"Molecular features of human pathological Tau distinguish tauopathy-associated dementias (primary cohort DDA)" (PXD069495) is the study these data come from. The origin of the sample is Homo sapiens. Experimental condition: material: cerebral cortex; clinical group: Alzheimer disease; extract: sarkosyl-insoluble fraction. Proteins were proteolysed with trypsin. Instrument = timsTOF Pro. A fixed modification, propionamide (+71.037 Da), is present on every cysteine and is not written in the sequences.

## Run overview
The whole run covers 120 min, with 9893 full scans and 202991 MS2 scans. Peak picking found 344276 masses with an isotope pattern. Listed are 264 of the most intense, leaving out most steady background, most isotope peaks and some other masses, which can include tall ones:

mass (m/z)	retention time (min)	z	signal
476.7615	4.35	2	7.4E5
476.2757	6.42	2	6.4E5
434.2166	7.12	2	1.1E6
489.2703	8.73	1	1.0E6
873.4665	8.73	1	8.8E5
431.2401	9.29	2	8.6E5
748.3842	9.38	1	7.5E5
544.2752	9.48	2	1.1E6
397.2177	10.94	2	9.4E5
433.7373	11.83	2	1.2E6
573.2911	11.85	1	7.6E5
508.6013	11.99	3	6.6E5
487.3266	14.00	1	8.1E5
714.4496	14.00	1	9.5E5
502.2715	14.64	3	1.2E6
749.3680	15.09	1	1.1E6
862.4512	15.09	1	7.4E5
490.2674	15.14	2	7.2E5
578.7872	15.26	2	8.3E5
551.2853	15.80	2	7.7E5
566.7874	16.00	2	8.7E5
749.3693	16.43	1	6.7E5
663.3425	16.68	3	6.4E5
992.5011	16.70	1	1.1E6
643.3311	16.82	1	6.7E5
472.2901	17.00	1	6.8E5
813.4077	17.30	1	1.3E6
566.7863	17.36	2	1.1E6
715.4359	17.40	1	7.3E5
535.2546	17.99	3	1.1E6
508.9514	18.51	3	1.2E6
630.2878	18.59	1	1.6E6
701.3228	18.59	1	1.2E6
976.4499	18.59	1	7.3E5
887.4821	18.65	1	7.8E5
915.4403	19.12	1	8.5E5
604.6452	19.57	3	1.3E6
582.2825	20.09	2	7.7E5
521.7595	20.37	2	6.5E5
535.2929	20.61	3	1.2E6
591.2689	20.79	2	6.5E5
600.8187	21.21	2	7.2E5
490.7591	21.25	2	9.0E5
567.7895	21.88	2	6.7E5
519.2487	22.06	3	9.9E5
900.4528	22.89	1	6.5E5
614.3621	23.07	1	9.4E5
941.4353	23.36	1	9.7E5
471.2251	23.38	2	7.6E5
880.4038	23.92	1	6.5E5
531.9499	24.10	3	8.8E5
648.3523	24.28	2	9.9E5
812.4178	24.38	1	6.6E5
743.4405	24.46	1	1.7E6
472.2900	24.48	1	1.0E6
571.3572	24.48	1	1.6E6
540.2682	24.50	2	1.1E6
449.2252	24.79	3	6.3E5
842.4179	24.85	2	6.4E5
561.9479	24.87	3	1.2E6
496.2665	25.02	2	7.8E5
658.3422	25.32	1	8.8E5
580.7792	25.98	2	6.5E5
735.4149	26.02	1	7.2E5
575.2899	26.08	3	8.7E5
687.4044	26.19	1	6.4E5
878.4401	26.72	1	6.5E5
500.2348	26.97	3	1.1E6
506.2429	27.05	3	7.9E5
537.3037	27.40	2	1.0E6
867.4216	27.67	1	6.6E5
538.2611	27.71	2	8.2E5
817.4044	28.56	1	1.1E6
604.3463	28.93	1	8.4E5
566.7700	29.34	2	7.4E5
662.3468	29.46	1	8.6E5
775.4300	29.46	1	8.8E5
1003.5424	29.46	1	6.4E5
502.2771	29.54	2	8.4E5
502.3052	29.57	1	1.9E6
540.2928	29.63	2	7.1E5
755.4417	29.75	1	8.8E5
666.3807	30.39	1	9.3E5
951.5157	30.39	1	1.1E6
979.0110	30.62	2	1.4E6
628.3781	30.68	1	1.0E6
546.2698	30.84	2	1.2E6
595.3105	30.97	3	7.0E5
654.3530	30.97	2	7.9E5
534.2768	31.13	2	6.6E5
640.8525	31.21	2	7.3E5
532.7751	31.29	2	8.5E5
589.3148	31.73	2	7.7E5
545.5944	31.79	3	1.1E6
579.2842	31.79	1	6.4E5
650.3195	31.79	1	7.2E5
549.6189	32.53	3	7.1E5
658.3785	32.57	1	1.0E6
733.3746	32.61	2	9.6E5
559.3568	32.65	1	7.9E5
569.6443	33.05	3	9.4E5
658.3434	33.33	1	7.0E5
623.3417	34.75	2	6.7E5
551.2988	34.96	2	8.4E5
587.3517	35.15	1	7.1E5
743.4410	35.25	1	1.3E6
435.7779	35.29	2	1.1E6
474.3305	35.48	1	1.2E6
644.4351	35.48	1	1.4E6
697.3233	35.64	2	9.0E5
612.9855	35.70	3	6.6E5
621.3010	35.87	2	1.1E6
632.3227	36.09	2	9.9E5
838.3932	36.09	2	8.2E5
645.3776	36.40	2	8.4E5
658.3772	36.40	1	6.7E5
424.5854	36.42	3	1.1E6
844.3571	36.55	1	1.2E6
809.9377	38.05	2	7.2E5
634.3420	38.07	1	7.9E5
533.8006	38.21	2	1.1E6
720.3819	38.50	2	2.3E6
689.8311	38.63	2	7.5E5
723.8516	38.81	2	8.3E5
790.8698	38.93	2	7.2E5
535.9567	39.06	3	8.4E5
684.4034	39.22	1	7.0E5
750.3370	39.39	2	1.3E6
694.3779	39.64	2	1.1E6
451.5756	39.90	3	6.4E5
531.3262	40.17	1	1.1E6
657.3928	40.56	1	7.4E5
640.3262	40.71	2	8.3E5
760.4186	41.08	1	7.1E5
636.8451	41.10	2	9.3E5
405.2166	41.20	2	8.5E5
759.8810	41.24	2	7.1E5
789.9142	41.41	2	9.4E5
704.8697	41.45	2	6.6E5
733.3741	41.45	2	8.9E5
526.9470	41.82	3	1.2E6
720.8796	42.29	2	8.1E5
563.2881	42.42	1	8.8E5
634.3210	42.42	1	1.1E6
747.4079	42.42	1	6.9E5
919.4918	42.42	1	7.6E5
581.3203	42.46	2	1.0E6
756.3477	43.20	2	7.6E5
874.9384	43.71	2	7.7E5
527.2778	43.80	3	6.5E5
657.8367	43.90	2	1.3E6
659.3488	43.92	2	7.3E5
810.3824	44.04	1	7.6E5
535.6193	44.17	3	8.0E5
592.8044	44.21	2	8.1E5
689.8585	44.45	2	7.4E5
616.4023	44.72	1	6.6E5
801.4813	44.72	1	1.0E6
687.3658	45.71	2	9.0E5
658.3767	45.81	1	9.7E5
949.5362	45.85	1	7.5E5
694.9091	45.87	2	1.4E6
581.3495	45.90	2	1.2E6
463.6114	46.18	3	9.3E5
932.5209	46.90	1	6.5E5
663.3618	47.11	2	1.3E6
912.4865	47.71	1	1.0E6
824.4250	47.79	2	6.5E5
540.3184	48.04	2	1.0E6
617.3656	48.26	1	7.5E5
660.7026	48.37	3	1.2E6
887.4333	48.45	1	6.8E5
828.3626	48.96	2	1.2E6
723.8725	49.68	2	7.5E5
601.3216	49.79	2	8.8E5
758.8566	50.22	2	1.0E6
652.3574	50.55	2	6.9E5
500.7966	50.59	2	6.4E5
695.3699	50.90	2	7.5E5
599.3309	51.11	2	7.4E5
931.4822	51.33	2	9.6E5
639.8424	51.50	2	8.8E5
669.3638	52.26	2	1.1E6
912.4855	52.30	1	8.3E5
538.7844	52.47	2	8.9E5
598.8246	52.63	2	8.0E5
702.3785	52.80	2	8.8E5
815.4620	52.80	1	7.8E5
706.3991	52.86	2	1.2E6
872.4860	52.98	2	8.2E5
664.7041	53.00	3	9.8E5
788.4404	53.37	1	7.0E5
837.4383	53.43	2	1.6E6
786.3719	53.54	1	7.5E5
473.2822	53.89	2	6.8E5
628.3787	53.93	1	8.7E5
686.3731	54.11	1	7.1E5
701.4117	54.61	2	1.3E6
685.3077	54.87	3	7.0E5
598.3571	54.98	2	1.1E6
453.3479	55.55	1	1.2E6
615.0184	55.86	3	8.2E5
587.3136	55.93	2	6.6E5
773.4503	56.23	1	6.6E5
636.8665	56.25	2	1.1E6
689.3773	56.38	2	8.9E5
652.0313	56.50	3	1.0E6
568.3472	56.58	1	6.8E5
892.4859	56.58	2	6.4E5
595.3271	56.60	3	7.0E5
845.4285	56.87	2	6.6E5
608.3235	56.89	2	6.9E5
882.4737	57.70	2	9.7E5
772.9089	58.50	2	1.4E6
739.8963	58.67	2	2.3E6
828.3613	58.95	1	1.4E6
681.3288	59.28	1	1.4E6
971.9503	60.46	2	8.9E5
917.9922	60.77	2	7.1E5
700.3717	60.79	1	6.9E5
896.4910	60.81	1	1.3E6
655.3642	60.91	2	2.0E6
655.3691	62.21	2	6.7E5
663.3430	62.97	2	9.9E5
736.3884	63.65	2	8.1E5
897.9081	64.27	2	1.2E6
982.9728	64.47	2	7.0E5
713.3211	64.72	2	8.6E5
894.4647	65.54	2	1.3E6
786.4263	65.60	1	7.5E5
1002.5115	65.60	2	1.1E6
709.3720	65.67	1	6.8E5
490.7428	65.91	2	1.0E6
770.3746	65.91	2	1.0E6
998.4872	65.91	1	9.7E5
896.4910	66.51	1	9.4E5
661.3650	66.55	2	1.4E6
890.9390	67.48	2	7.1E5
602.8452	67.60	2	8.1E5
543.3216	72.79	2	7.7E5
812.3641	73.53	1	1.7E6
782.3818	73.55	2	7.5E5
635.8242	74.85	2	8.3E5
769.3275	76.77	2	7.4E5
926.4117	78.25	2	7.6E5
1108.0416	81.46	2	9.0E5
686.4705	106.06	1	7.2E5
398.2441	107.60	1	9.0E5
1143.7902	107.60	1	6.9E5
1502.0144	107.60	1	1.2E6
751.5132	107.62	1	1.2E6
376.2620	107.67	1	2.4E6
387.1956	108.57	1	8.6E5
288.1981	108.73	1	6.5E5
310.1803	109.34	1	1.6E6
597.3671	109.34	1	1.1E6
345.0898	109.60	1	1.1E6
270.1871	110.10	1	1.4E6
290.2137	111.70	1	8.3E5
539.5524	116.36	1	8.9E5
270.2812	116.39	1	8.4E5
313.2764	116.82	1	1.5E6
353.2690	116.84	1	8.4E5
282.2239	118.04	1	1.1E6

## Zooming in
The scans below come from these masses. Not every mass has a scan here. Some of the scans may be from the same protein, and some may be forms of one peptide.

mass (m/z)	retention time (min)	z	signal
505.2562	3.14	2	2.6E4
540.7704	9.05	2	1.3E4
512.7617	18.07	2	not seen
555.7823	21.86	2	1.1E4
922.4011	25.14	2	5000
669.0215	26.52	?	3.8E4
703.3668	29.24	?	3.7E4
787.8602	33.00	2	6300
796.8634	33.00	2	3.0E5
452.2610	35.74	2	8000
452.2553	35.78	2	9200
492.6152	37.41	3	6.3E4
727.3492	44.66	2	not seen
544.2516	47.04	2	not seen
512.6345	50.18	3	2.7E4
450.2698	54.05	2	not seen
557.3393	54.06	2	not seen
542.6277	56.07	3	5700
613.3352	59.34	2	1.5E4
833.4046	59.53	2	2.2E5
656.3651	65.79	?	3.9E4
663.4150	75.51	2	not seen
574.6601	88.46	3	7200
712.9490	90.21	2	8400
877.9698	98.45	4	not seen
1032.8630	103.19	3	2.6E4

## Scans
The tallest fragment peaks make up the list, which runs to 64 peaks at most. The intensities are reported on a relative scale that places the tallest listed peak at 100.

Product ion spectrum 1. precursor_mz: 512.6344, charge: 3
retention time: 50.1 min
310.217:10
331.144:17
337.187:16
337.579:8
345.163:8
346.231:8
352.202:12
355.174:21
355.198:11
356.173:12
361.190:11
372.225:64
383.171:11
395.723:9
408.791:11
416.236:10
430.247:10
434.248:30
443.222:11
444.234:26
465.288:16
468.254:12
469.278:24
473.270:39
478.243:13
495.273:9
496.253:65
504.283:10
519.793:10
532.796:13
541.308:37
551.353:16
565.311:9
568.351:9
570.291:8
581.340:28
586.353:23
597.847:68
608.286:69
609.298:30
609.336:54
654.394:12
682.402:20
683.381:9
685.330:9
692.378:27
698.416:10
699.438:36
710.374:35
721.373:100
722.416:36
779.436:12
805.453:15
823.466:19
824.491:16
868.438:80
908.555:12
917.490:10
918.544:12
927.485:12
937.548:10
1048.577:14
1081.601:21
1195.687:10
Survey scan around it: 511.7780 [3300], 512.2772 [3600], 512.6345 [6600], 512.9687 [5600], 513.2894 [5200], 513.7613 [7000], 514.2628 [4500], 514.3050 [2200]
Proposed sequence: EVLIGSTHILTPQK, 99%
From: Syntaxin-binding protein 1 (STXBP1, P61764)
Assignments:
  355.198 y3-NH3
  372.225 y3
  383.171 int GSTH
  469.278 y8^2+
  473.270 y4
  504.283 y9-NH3^2+
  532.796 y10-NH3^2+
  541.308 y10^2+
  568.351 y5-H2O
  581.340 b6-H2O
  586.353 y5
  597.847 y11^2+
  654.394 y12^2+
  682.402 y6-NH3
  699.438 y6
  937.548 y8
  1081.601 y10

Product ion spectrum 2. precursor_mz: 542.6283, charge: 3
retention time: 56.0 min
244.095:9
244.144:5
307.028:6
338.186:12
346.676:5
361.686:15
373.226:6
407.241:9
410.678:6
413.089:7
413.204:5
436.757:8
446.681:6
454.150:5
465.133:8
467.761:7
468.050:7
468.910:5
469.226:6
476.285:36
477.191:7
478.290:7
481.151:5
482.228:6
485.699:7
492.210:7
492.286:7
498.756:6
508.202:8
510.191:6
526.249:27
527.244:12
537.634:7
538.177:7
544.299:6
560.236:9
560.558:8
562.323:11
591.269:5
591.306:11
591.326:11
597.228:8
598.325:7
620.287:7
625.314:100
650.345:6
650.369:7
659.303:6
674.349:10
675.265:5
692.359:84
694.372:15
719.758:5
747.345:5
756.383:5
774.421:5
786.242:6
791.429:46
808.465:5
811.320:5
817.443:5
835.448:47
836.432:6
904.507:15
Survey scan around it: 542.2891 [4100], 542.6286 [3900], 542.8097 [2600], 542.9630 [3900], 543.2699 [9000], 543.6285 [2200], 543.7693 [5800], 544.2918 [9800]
Proposed sequence: M[Oxidation]AHLGVPIVTDSTLR, 95%; alternatively MAH[Oxidation]LGVPIVTDSTLR, 5%
From: Syntaxin-binding protein 1 (STXBP1, P61764)
Assignments for the first candidate:
  346.676 y6^2+
  361.686 b7^2+
  407.241 int HLGV
  467.761 b9^2+
  469.226 b4
  476.285 y4
  492.286 y9-H2O^2+
  526.249 b5
  591.306 y5
  625.314 b6
  674.349 y6-H2O
  692.359 y6
  791.429 y7
  817.443 b8-H2O
  835.448 b8
  904.507 y8

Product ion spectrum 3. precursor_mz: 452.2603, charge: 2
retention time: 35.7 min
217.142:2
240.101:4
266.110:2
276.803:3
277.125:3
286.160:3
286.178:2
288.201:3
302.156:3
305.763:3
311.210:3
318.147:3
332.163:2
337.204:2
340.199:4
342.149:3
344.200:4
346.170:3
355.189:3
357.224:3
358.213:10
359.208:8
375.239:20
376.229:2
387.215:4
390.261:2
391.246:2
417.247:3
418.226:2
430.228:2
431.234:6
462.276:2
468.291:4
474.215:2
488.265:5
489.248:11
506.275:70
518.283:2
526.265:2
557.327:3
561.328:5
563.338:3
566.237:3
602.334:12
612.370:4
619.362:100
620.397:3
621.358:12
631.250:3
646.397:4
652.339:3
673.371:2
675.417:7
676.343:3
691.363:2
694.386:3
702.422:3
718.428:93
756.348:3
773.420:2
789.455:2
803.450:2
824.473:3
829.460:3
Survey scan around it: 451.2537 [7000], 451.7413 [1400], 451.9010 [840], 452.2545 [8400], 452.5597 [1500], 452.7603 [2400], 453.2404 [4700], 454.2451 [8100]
Proposed sequence: GQVIMSIR, 99%
From: Large ribosomal subunit protein uL16 (RPL10, P27635) (or a close relative)
Assignments:
  288.201 y2
  332.163 int IMS
  344.200 int VIM
  357.224 y3-H2O
  358.213 y3-NH3
  375.239 y3
  431.234 int VIMS
  488.265 y4-H2O
  489.248 y4-NH3
  506.275 y4
  602.334 y5-NH3
  619.362 y5
  718.428 y6
  829.460 y7-NH3

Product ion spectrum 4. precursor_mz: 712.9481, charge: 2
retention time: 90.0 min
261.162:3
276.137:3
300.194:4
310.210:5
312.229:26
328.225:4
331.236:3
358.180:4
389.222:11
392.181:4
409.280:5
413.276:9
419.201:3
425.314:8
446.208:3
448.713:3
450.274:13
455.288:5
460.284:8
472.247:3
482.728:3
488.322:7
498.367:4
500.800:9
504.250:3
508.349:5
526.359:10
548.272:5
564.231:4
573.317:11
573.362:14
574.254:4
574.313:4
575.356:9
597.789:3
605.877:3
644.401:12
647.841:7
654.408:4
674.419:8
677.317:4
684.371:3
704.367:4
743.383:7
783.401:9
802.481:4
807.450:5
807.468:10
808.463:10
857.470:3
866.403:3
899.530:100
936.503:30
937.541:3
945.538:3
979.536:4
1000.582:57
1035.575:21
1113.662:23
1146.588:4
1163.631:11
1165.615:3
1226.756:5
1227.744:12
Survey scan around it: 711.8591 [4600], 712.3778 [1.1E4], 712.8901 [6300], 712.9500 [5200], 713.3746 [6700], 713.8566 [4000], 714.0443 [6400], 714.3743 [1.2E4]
Proposed sequence: VVLITPQVSSLLR, 99%
From: Glycogenin-2 (GYG2, O15488)
Assignments:
  312.229 b3
  328.225 int LIT
  425.314 b4
  450.274 y8^2+
  488.322 y4
  498.367 a5
  500.800 y9^2+
  508.349 b5-H2O
  526.359 b5
  575.356 y5
  654.408 y12-H2O^2+
  674.419 y6
  802.481 y7
  899.530 y8
  1000.582 y9
  1113.662 y10
  1226.756 y11

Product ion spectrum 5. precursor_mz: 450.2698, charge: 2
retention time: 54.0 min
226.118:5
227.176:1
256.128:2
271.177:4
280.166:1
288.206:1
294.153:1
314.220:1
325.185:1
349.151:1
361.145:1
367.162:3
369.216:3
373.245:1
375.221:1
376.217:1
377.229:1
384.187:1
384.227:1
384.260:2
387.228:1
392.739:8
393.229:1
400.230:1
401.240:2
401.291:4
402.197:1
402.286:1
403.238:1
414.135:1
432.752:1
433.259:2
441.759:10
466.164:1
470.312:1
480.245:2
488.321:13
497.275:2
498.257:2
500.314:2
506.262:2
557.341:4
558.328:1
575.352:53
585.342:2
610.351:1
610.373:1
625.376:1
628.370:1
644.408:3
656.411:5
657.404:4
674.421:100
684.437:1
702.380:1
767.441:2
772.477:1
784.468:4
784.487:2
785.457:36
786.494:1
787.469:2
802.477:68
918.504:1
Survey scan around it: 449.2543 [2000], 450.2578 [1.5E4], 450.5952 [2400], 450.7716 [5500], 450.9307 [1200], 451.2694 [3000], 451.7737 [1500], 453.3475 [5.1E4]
Against scan 4, this peptide measures about 525.36 Da lighter. Recurring here: scan 4's y4, y5, y6 and y7.
Proposed sequence: PQVSSLLR, 99%
From: Glycogenin-2 (GYG2, O15488)
Assignments:
  226.118 b2
  227.176 int LL
  271.177 y2-NH3
  288.206 y2
  325.185 b3
  384.260 y3-NH3
  392.739 y7-H2O^2+
  393.229 y7-NH3^2+
  401.240 int SSLL
  401.291 y3
  402.197 int QVSS
  441.759 prec-NH3^2+
  470.312 y4-H2O
  488.321 y4
  557.341 y5-H2O
  558.328 y5-NH3
  575.352 y5
  656.411 y6-H2O
  657.404 y6-NH3
  674.421 y6
  784.468 y7-H2O
  785.457 y7-NH3
  802.477 y7

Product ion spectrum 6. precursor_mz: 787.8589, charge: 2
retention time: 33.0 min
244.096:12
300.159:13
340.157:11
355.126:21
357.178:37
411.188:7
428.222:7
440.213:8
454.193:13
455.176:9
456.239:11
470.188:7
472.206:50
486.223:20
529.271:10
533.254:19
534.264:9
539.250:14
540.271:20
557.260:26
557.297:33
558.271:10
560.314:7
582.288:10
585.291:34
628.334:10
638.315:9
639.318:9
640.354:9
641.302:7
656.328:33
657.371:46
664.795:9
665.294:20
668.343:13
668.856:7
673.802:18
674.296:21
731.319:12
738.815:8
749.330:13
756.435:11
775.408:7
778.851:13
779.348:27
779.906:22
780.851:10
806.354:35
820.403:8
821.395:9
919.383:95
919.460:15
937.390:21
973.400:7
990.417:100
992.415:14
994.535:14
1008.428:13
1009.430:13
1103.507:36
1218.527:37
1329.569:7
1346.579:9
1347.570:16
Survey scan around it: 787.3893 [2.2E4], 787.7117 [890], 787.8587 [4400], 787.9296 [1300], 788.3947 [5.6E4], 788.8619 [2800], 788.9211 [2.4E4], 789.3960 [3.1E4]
Proposed sequence: unidentified

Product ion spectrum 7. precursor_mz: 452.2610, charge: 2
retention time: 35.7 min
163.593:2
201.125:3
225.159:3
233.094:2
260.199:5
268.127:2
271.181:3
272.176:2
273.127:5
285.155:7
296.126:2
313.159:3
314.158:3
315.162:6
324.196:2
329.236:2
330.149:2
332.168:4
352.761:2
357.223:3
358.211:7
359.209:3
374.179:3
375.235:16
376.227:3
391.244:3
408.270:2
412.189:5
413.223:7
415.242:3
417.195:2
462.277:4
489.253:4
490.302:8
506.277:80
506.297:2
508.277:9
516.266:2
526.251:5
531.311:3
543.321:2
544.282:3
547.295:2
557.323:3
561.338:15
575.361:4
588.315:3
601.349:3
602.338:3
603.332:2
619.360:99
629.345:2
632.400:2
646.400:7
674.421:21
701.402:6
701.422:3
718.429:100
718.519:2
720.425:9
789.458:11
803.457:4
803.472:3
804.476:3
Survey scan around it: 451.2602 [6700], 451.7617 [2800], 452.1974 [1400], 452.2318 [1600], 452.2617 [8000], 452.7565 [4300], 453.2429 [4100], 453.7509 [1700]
The same precursor as scan 3 and at about the same time. Recurring here: that scan's y3, y4, y5 and y6.
Proposed sequence: GQVIMSIR, 99%
From: Large ribosomal subunit protein uL16 (RPL10, P27635) (or a close relative)
Assignments:
  201.125 int SI
  268.127 b3-NH3
  285.155 b3
  357.223 y3-H2O
  358.211 y3-NH3
  375.235 y3
  489.253 y4-NH3
  506.277 y4
  601.349 y5-H2O
  602.338 y5-NH3
  619.360 y5
  701.402 y6-NH3
  718.429 y6

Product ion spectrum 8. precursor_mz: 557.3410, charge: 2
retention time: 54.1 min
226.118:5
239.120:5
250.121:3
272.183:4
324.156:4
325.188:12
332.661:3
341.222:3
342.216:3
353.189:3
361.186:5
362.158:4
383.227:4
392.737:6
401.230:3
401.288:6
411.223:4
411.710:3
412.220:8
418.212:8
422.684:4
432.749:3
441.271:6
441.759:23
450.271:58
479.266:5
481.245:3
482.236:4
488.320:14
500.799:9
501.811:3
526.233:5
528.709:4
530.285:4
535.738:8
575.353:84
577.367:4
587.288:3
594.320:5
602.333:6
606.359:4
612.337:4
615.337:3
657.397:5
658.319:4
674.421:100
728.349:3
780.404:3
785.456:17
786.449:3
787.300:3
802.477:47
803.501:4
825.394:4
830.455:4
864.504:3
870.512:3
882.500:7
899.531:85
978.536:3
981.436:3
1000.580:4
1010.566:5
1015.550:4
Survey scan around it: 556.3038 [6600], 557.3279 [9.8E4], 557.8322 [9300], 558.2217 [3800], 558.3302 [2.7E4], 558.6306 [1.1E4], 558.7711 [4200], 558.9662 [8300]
Against scan 5, this peptide measures about 214.14 Da heavier. Shared peaks include scan 5's y3, y4, y5, y6 and y7.
Proposed sequence: ITPQVSSLLR, 99%
From: Glycogenin-2 (GYG2, O15488)
Assignments:
  226.118 int PQ
  325.188 int PQV
  392.737 y7-H2O^2+
  401.288 y3
  412.220 int PQVS
  441.759 y8-NH3^2+
  450.271 y8^2+
  488.320 y4
  500.799 y9^2+
  575.353 y5
  612.337 int PQVSSL
  657.397 y6-NH3
  674.421 y6
  785.456 y7-NH3
  802.477 y7
  882.500 y8-NH3
  899.531 y8
  1000.580 y9

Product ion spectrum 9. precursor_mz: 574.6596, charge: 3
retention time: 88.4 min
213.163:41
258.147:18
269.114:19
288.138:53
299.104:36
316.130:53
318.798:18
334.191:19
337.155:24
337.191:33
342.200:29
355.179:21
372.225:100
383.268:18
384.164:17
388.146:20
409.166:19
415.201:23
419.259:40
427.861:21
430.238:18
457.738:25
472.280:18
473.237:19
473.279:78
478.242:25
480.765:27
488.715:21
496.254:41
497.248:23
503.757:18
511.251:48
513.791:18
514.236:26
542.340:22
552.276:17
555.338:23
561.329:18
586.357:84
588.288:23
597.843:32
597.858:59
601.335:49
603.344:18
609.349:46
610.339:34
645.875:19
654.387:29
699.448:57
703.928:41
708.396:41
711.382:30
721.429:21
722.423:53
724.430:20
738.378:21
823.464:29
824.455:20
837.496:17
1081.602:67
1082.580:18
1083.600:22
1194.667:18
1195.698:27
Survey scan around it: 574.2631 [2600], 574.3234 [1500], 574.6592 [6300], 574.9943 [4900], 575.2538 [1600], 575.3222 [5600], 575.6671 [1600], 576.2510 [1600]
Against scan 1, this peptide measures about 186.08 Da heavier. The peaks in common include scan 1's y3, y4, y5, y6, y10, y11^2+ and y12^2+.
Proposed sequence: WEVLIGSTHILTPQK, 99%
From: Syntaxin-binding protein 1 (STXBP1, P61764)
Assignments:
  258.147 y2-NH3
  288.138 a2
  316.130 b2
  372.225 y3
  383.268 int VLIG
  415.201 b3
  473.279 y4
  586.357 y5
  597.843 y11^2+
  645.875 y12-NH3^2+
  654.387 y12^2+
  699.448 y6
  703.928 y13^2+
  1081.602 y10
  1194.667 y11

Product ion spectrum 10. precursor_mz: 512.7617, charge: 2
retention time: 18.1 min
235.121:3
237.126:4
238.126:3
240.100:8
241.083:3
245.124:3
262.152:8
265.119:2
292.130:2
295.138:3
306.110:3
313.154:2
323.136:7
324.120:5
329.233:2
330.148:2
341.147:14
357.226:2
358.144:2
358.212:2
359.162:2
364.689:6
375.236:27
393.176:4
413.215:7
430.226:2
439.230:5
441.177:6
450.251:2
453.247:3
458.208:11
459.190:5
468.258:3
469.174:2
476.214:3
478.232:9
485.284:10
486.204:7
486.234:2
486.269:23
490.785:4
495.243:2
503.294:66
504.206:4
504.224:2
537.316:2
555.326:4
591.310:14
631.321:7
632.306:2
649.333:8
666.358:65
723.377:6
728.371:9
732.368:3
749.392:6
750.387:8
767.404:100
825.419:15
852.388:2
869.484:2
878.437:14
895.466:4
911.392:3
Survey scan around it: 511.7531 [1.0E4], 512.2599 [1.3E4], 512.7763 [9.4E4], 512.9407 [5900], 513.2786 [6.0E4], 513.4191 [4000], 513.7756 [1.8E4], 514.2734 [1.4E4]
Proposed sequence: EQTYQLSR, 99%
From: Syntaxin-binding protein 1 (STXBP1, P61764)
Assignments:
  237.126 int TY-CO
  240.100 b2-H2O
  241.083 b2-NH3
  245.124 y2-NH3
  262.152 y2
  265.119 int TY
  292.130 int YQ
  341.147 b3-H2O
  357.226 y3-H2O
  358.212 y3-NH3
  359.162 b3
  375.236 y3
  393.176 int QTY
  439.230 y7-H2O^2+
  485.284 y4-H2O
  486.269 y4-NH3
  503.294 y4
  504.206 b4-H2O
  649.333 y5-NH3
  666.358 y5
  749.392 y6-H2O
  750.387 y6-NH3
  767.404 y6
  878.437 y7-NH3
  895.466 y7

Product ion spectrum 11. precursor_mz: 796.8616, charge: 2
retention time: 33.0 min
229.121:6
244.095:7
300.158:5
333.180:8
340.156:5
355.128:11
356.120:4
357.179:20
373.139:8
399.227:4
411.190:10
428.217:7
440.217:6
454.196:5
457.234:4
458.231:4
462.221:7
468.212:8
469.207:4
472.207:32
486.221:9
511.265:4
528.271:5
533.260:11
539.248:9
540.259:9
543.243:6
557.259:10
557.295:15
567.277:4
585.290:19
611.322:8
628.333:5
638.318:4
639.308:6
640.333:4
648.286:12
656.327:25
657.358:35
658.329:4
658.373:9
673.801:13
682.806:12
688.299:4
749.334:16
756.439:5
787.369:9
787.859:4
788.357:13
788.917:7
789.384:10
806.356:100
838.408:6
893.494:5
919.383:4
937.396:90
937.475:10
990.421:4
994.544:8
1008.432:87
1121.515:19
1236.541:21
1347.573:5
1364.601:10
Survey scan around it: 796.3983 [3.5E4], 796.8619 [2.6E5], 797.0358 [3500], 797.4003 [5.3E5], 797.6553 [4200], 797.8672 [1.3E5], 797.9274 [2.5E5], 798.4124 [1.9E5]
Proposed sequence: VEQDLAMGTDAEGEK, 99%
From: Syntaxin-binding protein 1 (STXBP1, P61764)
Assignments:
  229.121 b2
  244.095 int QD
  300.158 int DLA
  333.180 y3
  340.156 b3-NH3
  355.128 int EQD-H2O
  357.179 b3
  373.139 int EQD
  428.217 int QDLA
  454.196 b4-H2O
  462.221 y4
  469.207 y9^2+
  472.207 b4
  486.221 int EQDL
  533.260 y5
  557.295 a5
  567.277 b5-H2O
  585.290 b5
  628.333 a6
  638.318 b6-H2O
  648.286 y6
  656.327 b6
  673.801 y13-H2O^2+
  682.806 y13^2+
  749.334 y7
  787.369 b7
  787.859 prec-H2O^2+
  806.356 y8
  919.383 y9-H2O
  937.396 y9
  990.421 y10-H2O
  1008.432 y10
  1121.515 y11
  1236.541 y12
  1347.573 y13-NH3
  1364.601 y13

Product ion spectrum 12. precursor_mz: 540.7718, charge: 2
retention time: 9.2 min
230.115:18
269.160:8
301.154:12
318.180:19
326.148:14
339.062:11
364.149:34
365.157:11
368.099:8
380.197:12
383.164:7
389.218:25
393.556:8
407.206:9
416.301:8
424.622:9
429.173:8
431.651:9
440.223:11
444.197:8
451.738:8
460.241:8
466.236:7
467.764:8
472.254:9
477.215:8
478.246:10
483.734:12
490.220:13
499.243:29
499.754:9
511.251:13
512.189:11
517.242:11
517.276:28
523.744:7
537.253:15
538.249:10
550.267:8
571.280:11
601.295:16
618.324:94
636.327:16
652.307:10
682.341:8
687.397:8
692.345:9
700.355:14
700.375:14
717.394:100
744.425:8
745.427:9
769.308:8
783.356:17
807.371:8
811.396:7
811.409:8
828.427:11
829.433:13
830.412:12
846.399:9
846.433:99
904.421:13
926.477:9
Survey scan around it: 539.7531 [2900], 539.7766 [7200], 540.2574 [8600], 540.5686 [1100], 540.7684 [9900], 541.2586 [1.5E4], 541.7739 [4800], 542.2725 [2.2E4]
Proposed sequence: AYEVTQANGK, 99%
From: Syntaxin-binding protein 1 (STXBP1, P61764)
Assignments:
  230.115 int TQ
  301.154 y3-NH3
  318.180 y3
  364.149 b3
  389.218 y4
  517.276 y5
  601.295 y6-NH3
  618.324 y6
  700.375 y7-NH3
  717.394 y7
  828.427 y8-H2O
  846.433 y8

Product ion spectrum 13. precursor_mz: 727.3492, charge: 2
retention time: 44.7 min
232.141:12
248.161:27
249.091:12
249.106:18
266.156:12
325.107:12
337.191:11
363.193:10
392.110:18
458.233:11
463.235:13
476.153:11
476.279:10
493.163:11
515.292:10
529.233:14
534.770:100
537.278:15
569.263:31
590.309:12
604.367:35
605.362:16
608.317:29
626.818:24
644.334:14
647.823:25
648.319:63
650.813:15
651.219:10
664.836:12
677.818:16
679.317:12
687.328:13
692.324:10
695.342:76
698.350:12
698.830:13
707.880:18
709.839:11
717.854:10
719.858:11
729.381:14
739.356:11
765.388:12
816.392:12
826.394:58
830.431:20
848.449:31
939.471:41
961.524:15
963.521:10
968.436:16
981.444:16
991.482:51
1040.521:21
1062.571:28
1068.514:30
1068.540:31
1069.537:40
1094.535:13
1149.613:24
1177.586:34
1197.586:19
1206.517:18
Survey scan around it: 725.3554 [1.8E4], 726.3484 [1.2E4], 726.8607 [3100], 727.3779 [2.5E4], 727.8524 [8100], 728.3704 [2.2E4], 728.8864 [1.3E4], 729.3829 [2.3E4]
Proposed sequence: M[Oxidation]EDTIEDKLDTK, 99%
From: Syntaxin-binding protein 1 (STXBP1, P61764)
Assignments:
  248.161 y2
  249.091 a2
  363.193 y3
  392.110 b3
  476.279 y4
  493.163 b4
  604.367 y5
  695.342 prec-CH4SO^2+
  830.431 y7-H2O
  848.449 y7
  961.524 y8
  1062.571 y9
  1177.586 y10
  1206.517 b10

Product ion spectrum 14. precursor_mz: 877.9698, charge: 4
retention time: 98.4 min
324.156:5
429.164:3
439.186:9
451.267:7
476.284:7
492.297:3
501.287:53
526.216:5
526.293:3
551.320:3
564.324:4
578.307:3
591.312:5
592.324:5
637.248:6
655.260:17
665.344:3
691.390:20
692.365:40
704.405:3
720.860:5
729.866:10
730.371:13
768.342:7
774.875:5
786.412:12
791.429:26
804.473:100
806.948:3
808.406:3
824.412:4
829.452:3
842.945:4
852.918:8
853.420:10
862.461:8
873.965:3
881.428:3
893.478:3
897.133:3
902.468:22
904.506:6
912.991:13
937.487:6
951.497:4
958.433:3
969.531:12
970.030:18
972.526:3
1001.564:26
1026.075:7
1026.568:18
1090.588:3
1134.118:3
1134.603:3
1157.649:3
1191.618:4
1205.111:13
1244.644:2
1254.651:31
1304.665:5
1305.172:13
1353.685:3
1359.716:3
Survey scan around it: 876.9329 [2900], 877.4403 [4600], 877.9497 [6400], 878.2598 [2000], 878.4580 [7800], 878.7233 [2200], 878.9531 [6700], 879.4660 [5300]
Against scan 2, the neutral mass is about 1882.99 Da heavier. Shared peaks include that scan's y4, y5, y6, y7 and y8.
Proposed sequence: LIQHAQIPPEDSEIITNMAHLGVPIVTDSTLR, 99%
From: Syntaxin-binding protein 1 (STXBP1, P61764)
Assignments:
  324.156 int PPE
  429.164 int PEDS
  439.186 int PPED
  451.267 b8^2+
  476.284 y4
  492.297 b4
  501.287 y9^2+
  526.216 int PPEDS
  564.324 b10^2+
  591.312 y5
  655.260 int PPEDSE
  665.344 b12^2+
  691.390 b6
  692.365 y6
  704.405 y13^2+
  720.860 b13-H2O^2+
  729.866 b13^2+
  730.371 b13^2+ iso1
  786.412 b14^2+
  791.429 y7
  804.473 b7
  842.945 b15^2+
  862.461 y16^2+
  893.478 b16^2+
  902.468 y25^3+
  904.506 y8
  912.991 y17^2+
  969.531 y18^2+
  970.030 y18^2+ iso1
  1001.564 y9
  1026.075 y19^2+
  1090.588 y20^2+
  1134.118 y21^2+
  1157.649 y11
  1191.618 y22^2+
  1205.111 b22^2+
  1254.651 b23^2+
  1304.665 y24^2+
  1305.172 y24^2+ iso1
  1359.716 b25^2+

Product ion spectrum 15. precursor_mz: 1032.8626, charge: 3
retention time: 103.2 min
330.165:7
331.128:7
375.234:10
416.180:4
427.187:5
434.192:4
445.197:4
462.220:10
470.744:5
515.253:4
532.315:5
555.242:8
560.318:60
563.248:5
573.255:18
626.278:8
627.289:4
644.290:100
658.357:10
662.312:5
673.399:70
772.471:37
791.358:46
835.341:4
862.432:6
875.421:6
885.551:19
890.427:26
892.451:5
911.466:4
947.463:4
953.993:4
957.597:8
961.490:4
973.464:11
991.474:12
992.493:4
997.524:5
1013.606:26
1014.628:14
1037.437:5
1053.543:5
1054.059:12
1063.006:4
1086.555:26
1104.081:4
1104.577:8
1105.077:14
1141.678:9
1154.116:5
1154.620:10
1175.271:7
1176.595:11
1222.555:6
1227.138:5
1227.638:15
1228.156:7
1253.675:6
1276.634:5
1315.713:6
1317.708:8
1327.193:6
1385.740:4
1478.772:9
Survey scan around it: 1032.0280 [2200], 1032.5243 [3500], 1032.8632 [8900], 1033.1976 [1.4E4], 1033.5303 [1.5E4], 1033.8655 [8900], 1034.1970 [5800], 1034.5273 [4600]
Proposed sequence: [Acetyl]-SVTDQAFVTLATNDIYCQGALVLGQSLR, 99%
From: a variant or close relative of Glycogenin-2 (GYG2, O15488)
Assignments:
  330.165 b3
  331.128 int TND
  375.234 y3
  416.180 int TDQA
  427.187 b4-H2O
  445.197 b4
  555.242 b5-H2O
  560.318 y5
  573.255 b5
  626.278 b6-H2O
  644.290 b6
  658.357 y12^2+
  673.399 y6
  772.471 y7
  791.358 b7
  862.432 a8
  885.551 y8
  890.427 b8
  961.490 y17^2+
  973.464 b9-H2O
  991.474 b9
  1013.606 y10
  1053.543 y19^2+
  1086.555 b10-H2O
  1104.081 y20^2+
  1104.577 b10
  1141.678 y11
  1227.138 y22^2+
  1253.675 y23-H2O^2+
  1276.634 b12
  1315.713 y12
  1317.708 y24-H2O^2+
  1478.772 y13

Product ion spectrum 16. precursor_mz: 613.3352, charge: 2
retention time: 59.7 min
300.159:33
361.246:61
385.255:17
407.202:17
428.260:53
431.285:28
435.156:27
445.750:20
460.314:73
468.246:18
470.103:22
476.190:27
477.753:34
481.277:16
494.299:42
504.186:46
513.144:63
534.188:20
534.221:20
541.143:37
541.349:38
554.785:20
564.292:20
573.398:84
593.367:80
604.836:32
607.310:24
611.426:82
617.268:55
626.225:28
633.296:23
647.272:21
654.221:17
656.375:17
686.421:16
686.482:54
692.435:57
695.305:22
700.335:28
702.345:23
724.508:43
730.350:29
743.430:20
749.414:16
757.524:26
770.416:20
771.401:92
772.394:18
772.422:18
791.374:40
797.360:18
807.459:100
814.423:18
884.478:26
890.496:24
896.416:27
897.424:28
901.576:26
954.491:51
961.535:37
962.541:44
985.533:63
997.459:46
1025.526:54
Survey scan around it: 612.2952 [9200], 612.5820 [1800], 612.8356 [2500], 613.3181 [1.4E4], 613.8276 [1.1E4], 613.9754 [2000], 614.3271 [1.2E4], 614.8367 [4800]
Proposed sequence: VTAM[Oxidation]DVVYALK, 99%
From: Histone H4 (H4C1, P62805)
Assignments:
  435.156 int TAM[Oxidation]D
  445.750 y8-CH4SO^2+
  477.753 y8^2+
  494.299 y4
  534.221 b5
  554.785 y10-H2O^2+
  593.367 y5
  633.296 b6
  692.435 y6
  807.459 y7
  890.496 y8-CH4SO
  954.491 y8
  961.535 y9-CH4SO
  962.541 y9-CH4SO iso1
  1025.526 y9

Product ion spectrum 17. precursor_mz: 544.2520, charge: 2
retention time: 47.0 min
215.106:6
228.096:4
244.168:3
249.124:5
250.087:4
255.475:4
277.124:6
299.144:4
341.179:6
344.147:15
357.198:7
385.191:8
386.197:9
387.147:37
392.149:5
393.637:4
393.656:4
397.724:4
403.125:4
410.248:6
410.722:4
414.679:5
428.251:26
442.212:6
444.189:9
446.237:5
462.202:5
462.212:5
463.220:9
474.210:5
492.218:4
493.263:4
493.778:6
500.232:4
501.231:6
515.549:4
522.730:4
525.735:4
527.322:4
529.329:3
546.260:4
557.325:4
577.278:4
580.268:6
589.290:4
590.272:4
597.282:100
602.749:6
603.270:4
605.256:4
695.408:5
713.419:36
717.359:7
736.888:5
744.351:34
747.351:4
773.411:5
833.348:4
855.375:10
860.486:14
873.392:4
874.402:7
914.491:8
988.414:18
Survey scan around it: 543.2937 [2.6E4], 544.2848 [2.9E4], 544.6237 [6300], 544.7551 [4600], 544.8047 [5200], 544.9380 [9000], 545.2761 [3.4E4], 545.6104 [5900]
Proposed sequence: VDEFPLCGH, 99%
From: Large ribosomal subunit protein uL16 (RPL10, P27635)
Assignments:
  215.106 b2
  299.144 y5^2+
  344.147 b3
  385.191 int PLC
  387.147 y3
  392.149 int DEF
  442.212 int PLCG
  500.232 y4
  597.282 y5
  744.351 y6
  855.375 y7-H2O
  873.392 y7
  988.414 y8

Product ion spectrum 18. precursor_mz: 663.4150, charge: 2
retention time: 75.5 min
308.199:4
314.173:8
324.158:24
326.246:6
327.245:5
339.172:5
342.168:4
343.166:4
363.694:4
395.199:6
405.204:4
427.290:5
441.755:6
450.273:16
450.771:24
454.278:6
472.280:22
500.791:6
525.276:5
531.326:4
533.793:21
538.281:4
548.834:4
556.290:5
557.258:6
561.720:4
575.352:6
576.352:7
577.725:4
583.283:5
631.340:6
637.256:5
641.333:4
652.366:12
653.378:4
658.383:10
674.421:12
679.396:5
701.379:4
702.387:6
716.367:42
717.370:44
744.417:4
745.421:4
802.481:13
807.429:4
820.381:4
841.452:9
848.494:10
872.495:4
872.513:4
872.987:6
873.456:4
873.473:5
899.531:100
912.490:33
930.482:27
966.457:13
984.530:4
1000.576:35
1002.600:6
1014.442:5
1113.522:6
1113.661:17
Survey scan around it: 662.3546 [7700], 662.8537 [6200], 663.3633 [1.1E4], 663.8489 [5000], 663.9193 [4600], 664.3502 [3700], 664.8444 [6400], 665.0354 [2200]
Against scan 4, the neutral mass is about 99.07 Da lighter. Shared peaks include scan 4's y5, y6, y7, y8, y8^2+, y9, y9^2+ and y10. Moved by the same mass: scan 4's b4 to 326.246 (b3 here), b5 to 427.290 (b4 here).
Proposed sequence: VLITPQVSSLLR, 99%
From: Glycogenin-2 (GYG2, O15488)
Assignments:
  326.246 b3
  427.290 b4
  441.755 y8-NH3^2+
  450.273 y8^2+
  500.791 y9^2+
  575.352 y5
  674.421 y6
  802.481 y7
  899.531 y8
  1000.576 y9
  1113.661 y10

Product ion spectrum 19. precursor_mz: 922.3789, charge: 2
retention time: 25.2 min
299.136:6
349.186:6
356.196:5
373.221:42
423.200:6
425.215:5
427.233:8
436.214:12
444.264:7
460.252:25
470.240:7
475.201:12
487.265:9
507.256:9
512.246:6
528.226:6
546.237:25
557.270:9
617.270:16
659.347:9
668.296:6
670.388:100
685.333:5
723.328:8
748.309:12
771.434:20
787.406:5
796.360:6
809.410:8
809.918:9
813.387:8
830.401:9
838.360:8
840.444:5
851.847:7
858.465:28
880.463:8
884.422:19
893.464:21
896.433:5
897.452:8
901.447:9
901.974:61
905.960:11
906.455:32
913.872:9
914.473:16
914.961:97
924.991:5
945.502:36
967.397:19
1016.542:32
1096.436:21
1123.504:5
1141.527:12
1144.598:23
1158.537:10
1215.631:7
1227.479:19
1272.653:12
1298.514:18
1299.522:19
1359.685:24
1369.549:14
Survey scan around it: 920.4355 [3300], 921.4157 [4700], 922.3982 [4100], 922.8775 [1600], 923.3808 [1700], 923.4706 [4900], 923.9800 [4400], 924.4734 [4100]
Proposed sequence: AACSAAAMEEDSEASSSR, 99%
From: Ubiquitin-protein ligase E3A (UBE3A, Q05086)
Assignments:
  349.186 y3
  436.214 y4
  475.201 b5
  507.256 y5
  528.226 b6-H2O
  546.237 b6
  617.270 b7
  723.328 y7
  748.309 b8
  838.360 y8
  913.872 prec-NH3^2+
  967.397 y9
  1096.436 y10
  1227.479 y11
  1298.514 y12
  1299.522 y12 iso1
  1369.549 y13

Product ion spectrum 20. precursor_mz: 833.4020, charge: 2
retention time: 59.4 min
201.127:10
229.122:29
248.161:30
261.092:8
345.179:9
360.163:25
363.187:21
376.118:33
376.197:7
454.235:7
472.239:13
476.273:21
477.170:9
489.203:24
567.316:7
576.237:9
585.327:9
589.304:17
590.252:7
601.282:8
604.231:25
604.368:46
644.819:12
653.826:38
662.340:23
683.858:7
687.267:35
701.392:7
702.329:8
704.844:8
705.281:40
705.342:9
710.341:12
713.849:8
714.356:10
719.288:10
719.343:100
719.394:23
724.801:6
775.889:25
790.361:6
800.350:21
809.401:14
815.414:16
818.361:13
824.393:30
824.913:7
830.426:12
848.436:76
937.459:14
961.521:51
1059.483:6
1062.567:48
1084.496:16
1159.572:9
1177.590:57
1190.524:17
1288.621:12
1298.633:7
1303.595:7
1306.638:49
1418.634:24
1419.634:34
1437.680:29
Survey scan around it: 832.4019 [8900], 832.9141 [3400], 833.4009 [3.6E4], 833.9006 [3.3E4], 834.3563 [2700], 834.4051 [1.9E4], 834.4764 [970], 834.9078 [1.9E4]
Against scan 13, the neutral mass is about 212.11 Da heavier. Recurring here: scan 13's y2, y3, y4, y5, y7, y8, y9 and y10. Moved by the same mass: scan 13's b4 to 705.281 (b6 here), b10 to 1418.634 (b12 here).
Proposed sequence: DIMEDTIEDKLDTK, 99%
From: Syntaxin-binding protein 1 (STXBP1, P61764)
Assignments:
  201.127 a2
  229.122 b2
  248.161 y2
  261.092 int ME
  345.179 y3-H2O
  360.163 b3
  363.187 y3
  376.118 int MED
  472.239 int DKLD
  476.273 y4
  489.203 b4
  576.237 a5
  589.304 y10^2+
  604.231 b5
  604.368 y5
  644.819 y11-H2O^2+
  653.826 y11^2+
  687.267 b6-H2O
  701.392 y6-H2O
  705.281 b6
  710.341 y12-H2O^2+
  719.343 y12^2+
  719.394 y6
  775.889 y13^2+
  790.361 a7
  800.350 b7-H2O
  818.361 b7
  824.393 prec-H2O^2+
  830.426 y7-H2O
  848.436 y7
  961.521 y8
  1062.567 y9
  1177.590 y10
  1190.524 b10
  1288.621 y11-H2O
  1306.638 y11
  1418.634 b12
  1419.634 b12 iso1
  1437.680 y12

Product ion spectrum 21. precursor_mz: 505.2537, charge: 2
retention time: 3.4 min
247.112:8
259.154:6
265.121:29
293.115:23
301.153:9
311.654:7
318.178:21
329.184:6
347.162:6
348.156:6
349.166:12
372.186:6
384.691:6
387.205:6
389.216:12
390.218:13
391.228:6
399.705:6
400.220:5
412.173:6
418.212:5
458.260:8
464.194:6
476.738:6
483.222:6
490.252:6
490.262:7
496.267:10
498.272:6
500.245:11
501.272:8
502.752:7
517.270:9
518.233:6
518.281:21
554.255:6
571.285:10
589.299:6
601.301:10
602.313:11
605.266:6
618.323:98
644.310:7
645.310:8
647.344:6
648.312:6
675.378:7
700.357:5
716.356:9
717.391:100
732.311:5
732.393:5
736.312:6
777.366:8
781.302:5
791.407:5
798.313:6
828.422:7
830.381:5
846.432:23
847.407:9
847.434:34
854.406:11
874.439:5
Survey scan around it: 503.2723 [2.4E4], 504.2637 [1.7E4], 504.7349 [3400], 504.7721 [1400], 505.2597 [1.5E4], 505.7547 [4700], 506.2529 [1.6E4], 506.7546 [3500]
Against scan 12, the neutral mass is about 71.04 Da lighter. Shared peaks include scan 12's y3, y4, y5, y6, y7 and y8. Moved by the same mass: that scan's b3 to 293.115 (b2 here).
Proposed sequence: YEVTQANGK, 99%
From: Syntaxin-binding protein 1 (STXBP1, P61764)
Assignments:
  265.121 a2
  293.115 b2
  301.153 y3-NH3
  318.178 y3
  329.184 int VTQ
  372.186 y4-NH3
  389.216 y4
  400.220 int VTQA
  500.245 y5-NH3
  517.270 y5
  601.301 y6-NH3
  618.323 y6
  717.391 y7
  828.422 y8-H2O
  846.432 y8

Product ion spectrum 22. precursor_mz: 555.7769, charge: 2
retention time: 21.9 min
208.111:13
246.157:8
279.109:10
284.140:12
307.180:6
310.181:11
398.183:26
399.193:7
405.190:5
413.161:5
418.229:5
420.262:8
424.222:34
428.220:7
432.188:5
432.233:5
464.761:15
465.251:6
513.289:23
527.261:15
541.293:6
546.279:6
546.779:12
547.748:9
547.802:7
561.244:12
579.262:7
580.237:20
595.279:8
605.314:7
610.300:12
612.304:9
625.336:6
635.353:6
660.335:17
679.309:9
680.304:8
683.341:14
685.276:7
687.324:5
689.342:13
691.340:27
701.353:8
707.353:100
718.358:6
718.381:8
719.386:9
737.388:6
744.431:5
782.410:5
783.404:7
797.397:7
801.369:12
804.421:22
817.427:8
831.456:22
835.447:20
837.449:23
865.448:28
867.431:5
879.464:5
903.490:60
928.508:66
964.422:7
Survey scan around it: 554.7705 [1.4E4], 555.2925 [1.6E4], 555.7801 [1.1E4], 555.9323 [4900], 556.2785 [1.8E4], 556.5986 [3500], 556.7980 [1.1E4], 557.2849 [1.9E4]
Proposed sequence: GSMKPWNYK, 99%
From: Glycogenin-2 (GYG2, O15488)
Assignments:
  310.181 y2
  398.183 int PWN
  418.229 y6^2+
  424.222 y3
  527.261 y8^2+
  546.779 prec-H2O^2+
  561.244 int PWNY
  610.300 y4
  687.324 b6
  707.353 y5
  801.369 b7
  835.447 y6
  964.422 b8

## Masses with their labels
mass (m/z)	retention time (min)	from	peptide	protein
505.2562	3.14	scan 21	YEVTQANGK	STXBP1
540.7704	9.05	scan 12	AYEVTQANGK	STXBP1
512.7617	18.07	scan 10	EQTYQLSR	STXBP1
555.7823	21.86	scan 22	GSMKPWNYK	GYG2
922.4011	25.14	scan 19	AACSAAAMEEDSEASSSR	UBE3A
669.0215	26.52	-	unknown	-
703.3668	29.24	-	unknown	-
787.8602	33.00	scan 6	unknown	-
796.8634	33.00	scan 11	VEQDLAMGTDAEGEK	STXBP1
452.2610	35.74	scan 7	GQVIMSIR	RPL10 (or a close relative)
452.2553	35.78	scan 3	GQVIMSIR	RPL10 (or a close relative)
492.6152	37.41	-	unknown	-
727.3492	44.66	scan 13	M[Oxidation]EDTIEDKLDTK	STXBP1
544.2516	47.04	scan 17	VDEFPLCGH	RPL10
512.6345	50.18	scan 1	EVLIGSTHILTPQK	STXBP1
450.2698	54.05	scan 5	PQVSSLLR	GYG2
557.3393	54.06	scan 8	ITPQVSSLLR	GYG2
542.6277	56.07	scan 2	M[Oxidation]AHLGVPIVTDSTLR (site uncertain)	STXBP1
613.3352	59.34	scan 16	VTAM[Oxidation]DVVYALK	H4C1
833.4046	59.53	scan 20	DIMEDTIEDKLDTK	STXBP1
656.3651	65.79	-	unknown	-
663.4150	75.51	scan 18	VLITPQVSSLLR	GYG2
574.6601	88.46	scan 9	WEVLIGSTHILTPQK	STXBP1
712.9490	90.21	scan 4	VVLITPQVSSLLR	GYG2
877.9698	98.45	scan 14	LIQHAQIPPEDSEIITNMAHLGVPIVTDSTLR	STXBP1
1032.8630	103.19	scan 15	[Acetyl]-SVTDQAFVTLATNDIYCQGALVLGQSLR	a variant or close relative of GYG2

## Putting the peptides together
- Scans 1, 2, 9, 10, 11, 12, 13, 14, 20 and 21: 10 peptides of Syntaxin-binding protein 1 (STXBP1, P61764). These scans cover residues 368-382, 426-457, 470-477, 484-497 and 553-577 of its 594 residues.
- Scans 3, 7 and 17: 2 peptides of Large ribosomal subunit protein uL16 (RPL10, P27635). These scans cover residues 43-51 and 132-139 of its 214 residues. 1 of the peptides could also come from a close relative.
- Scans 4, 5, 8, 15, 18 and 22: 6 peptides of Glycogenin-2 (GYG2, O15488) or of its close relatives.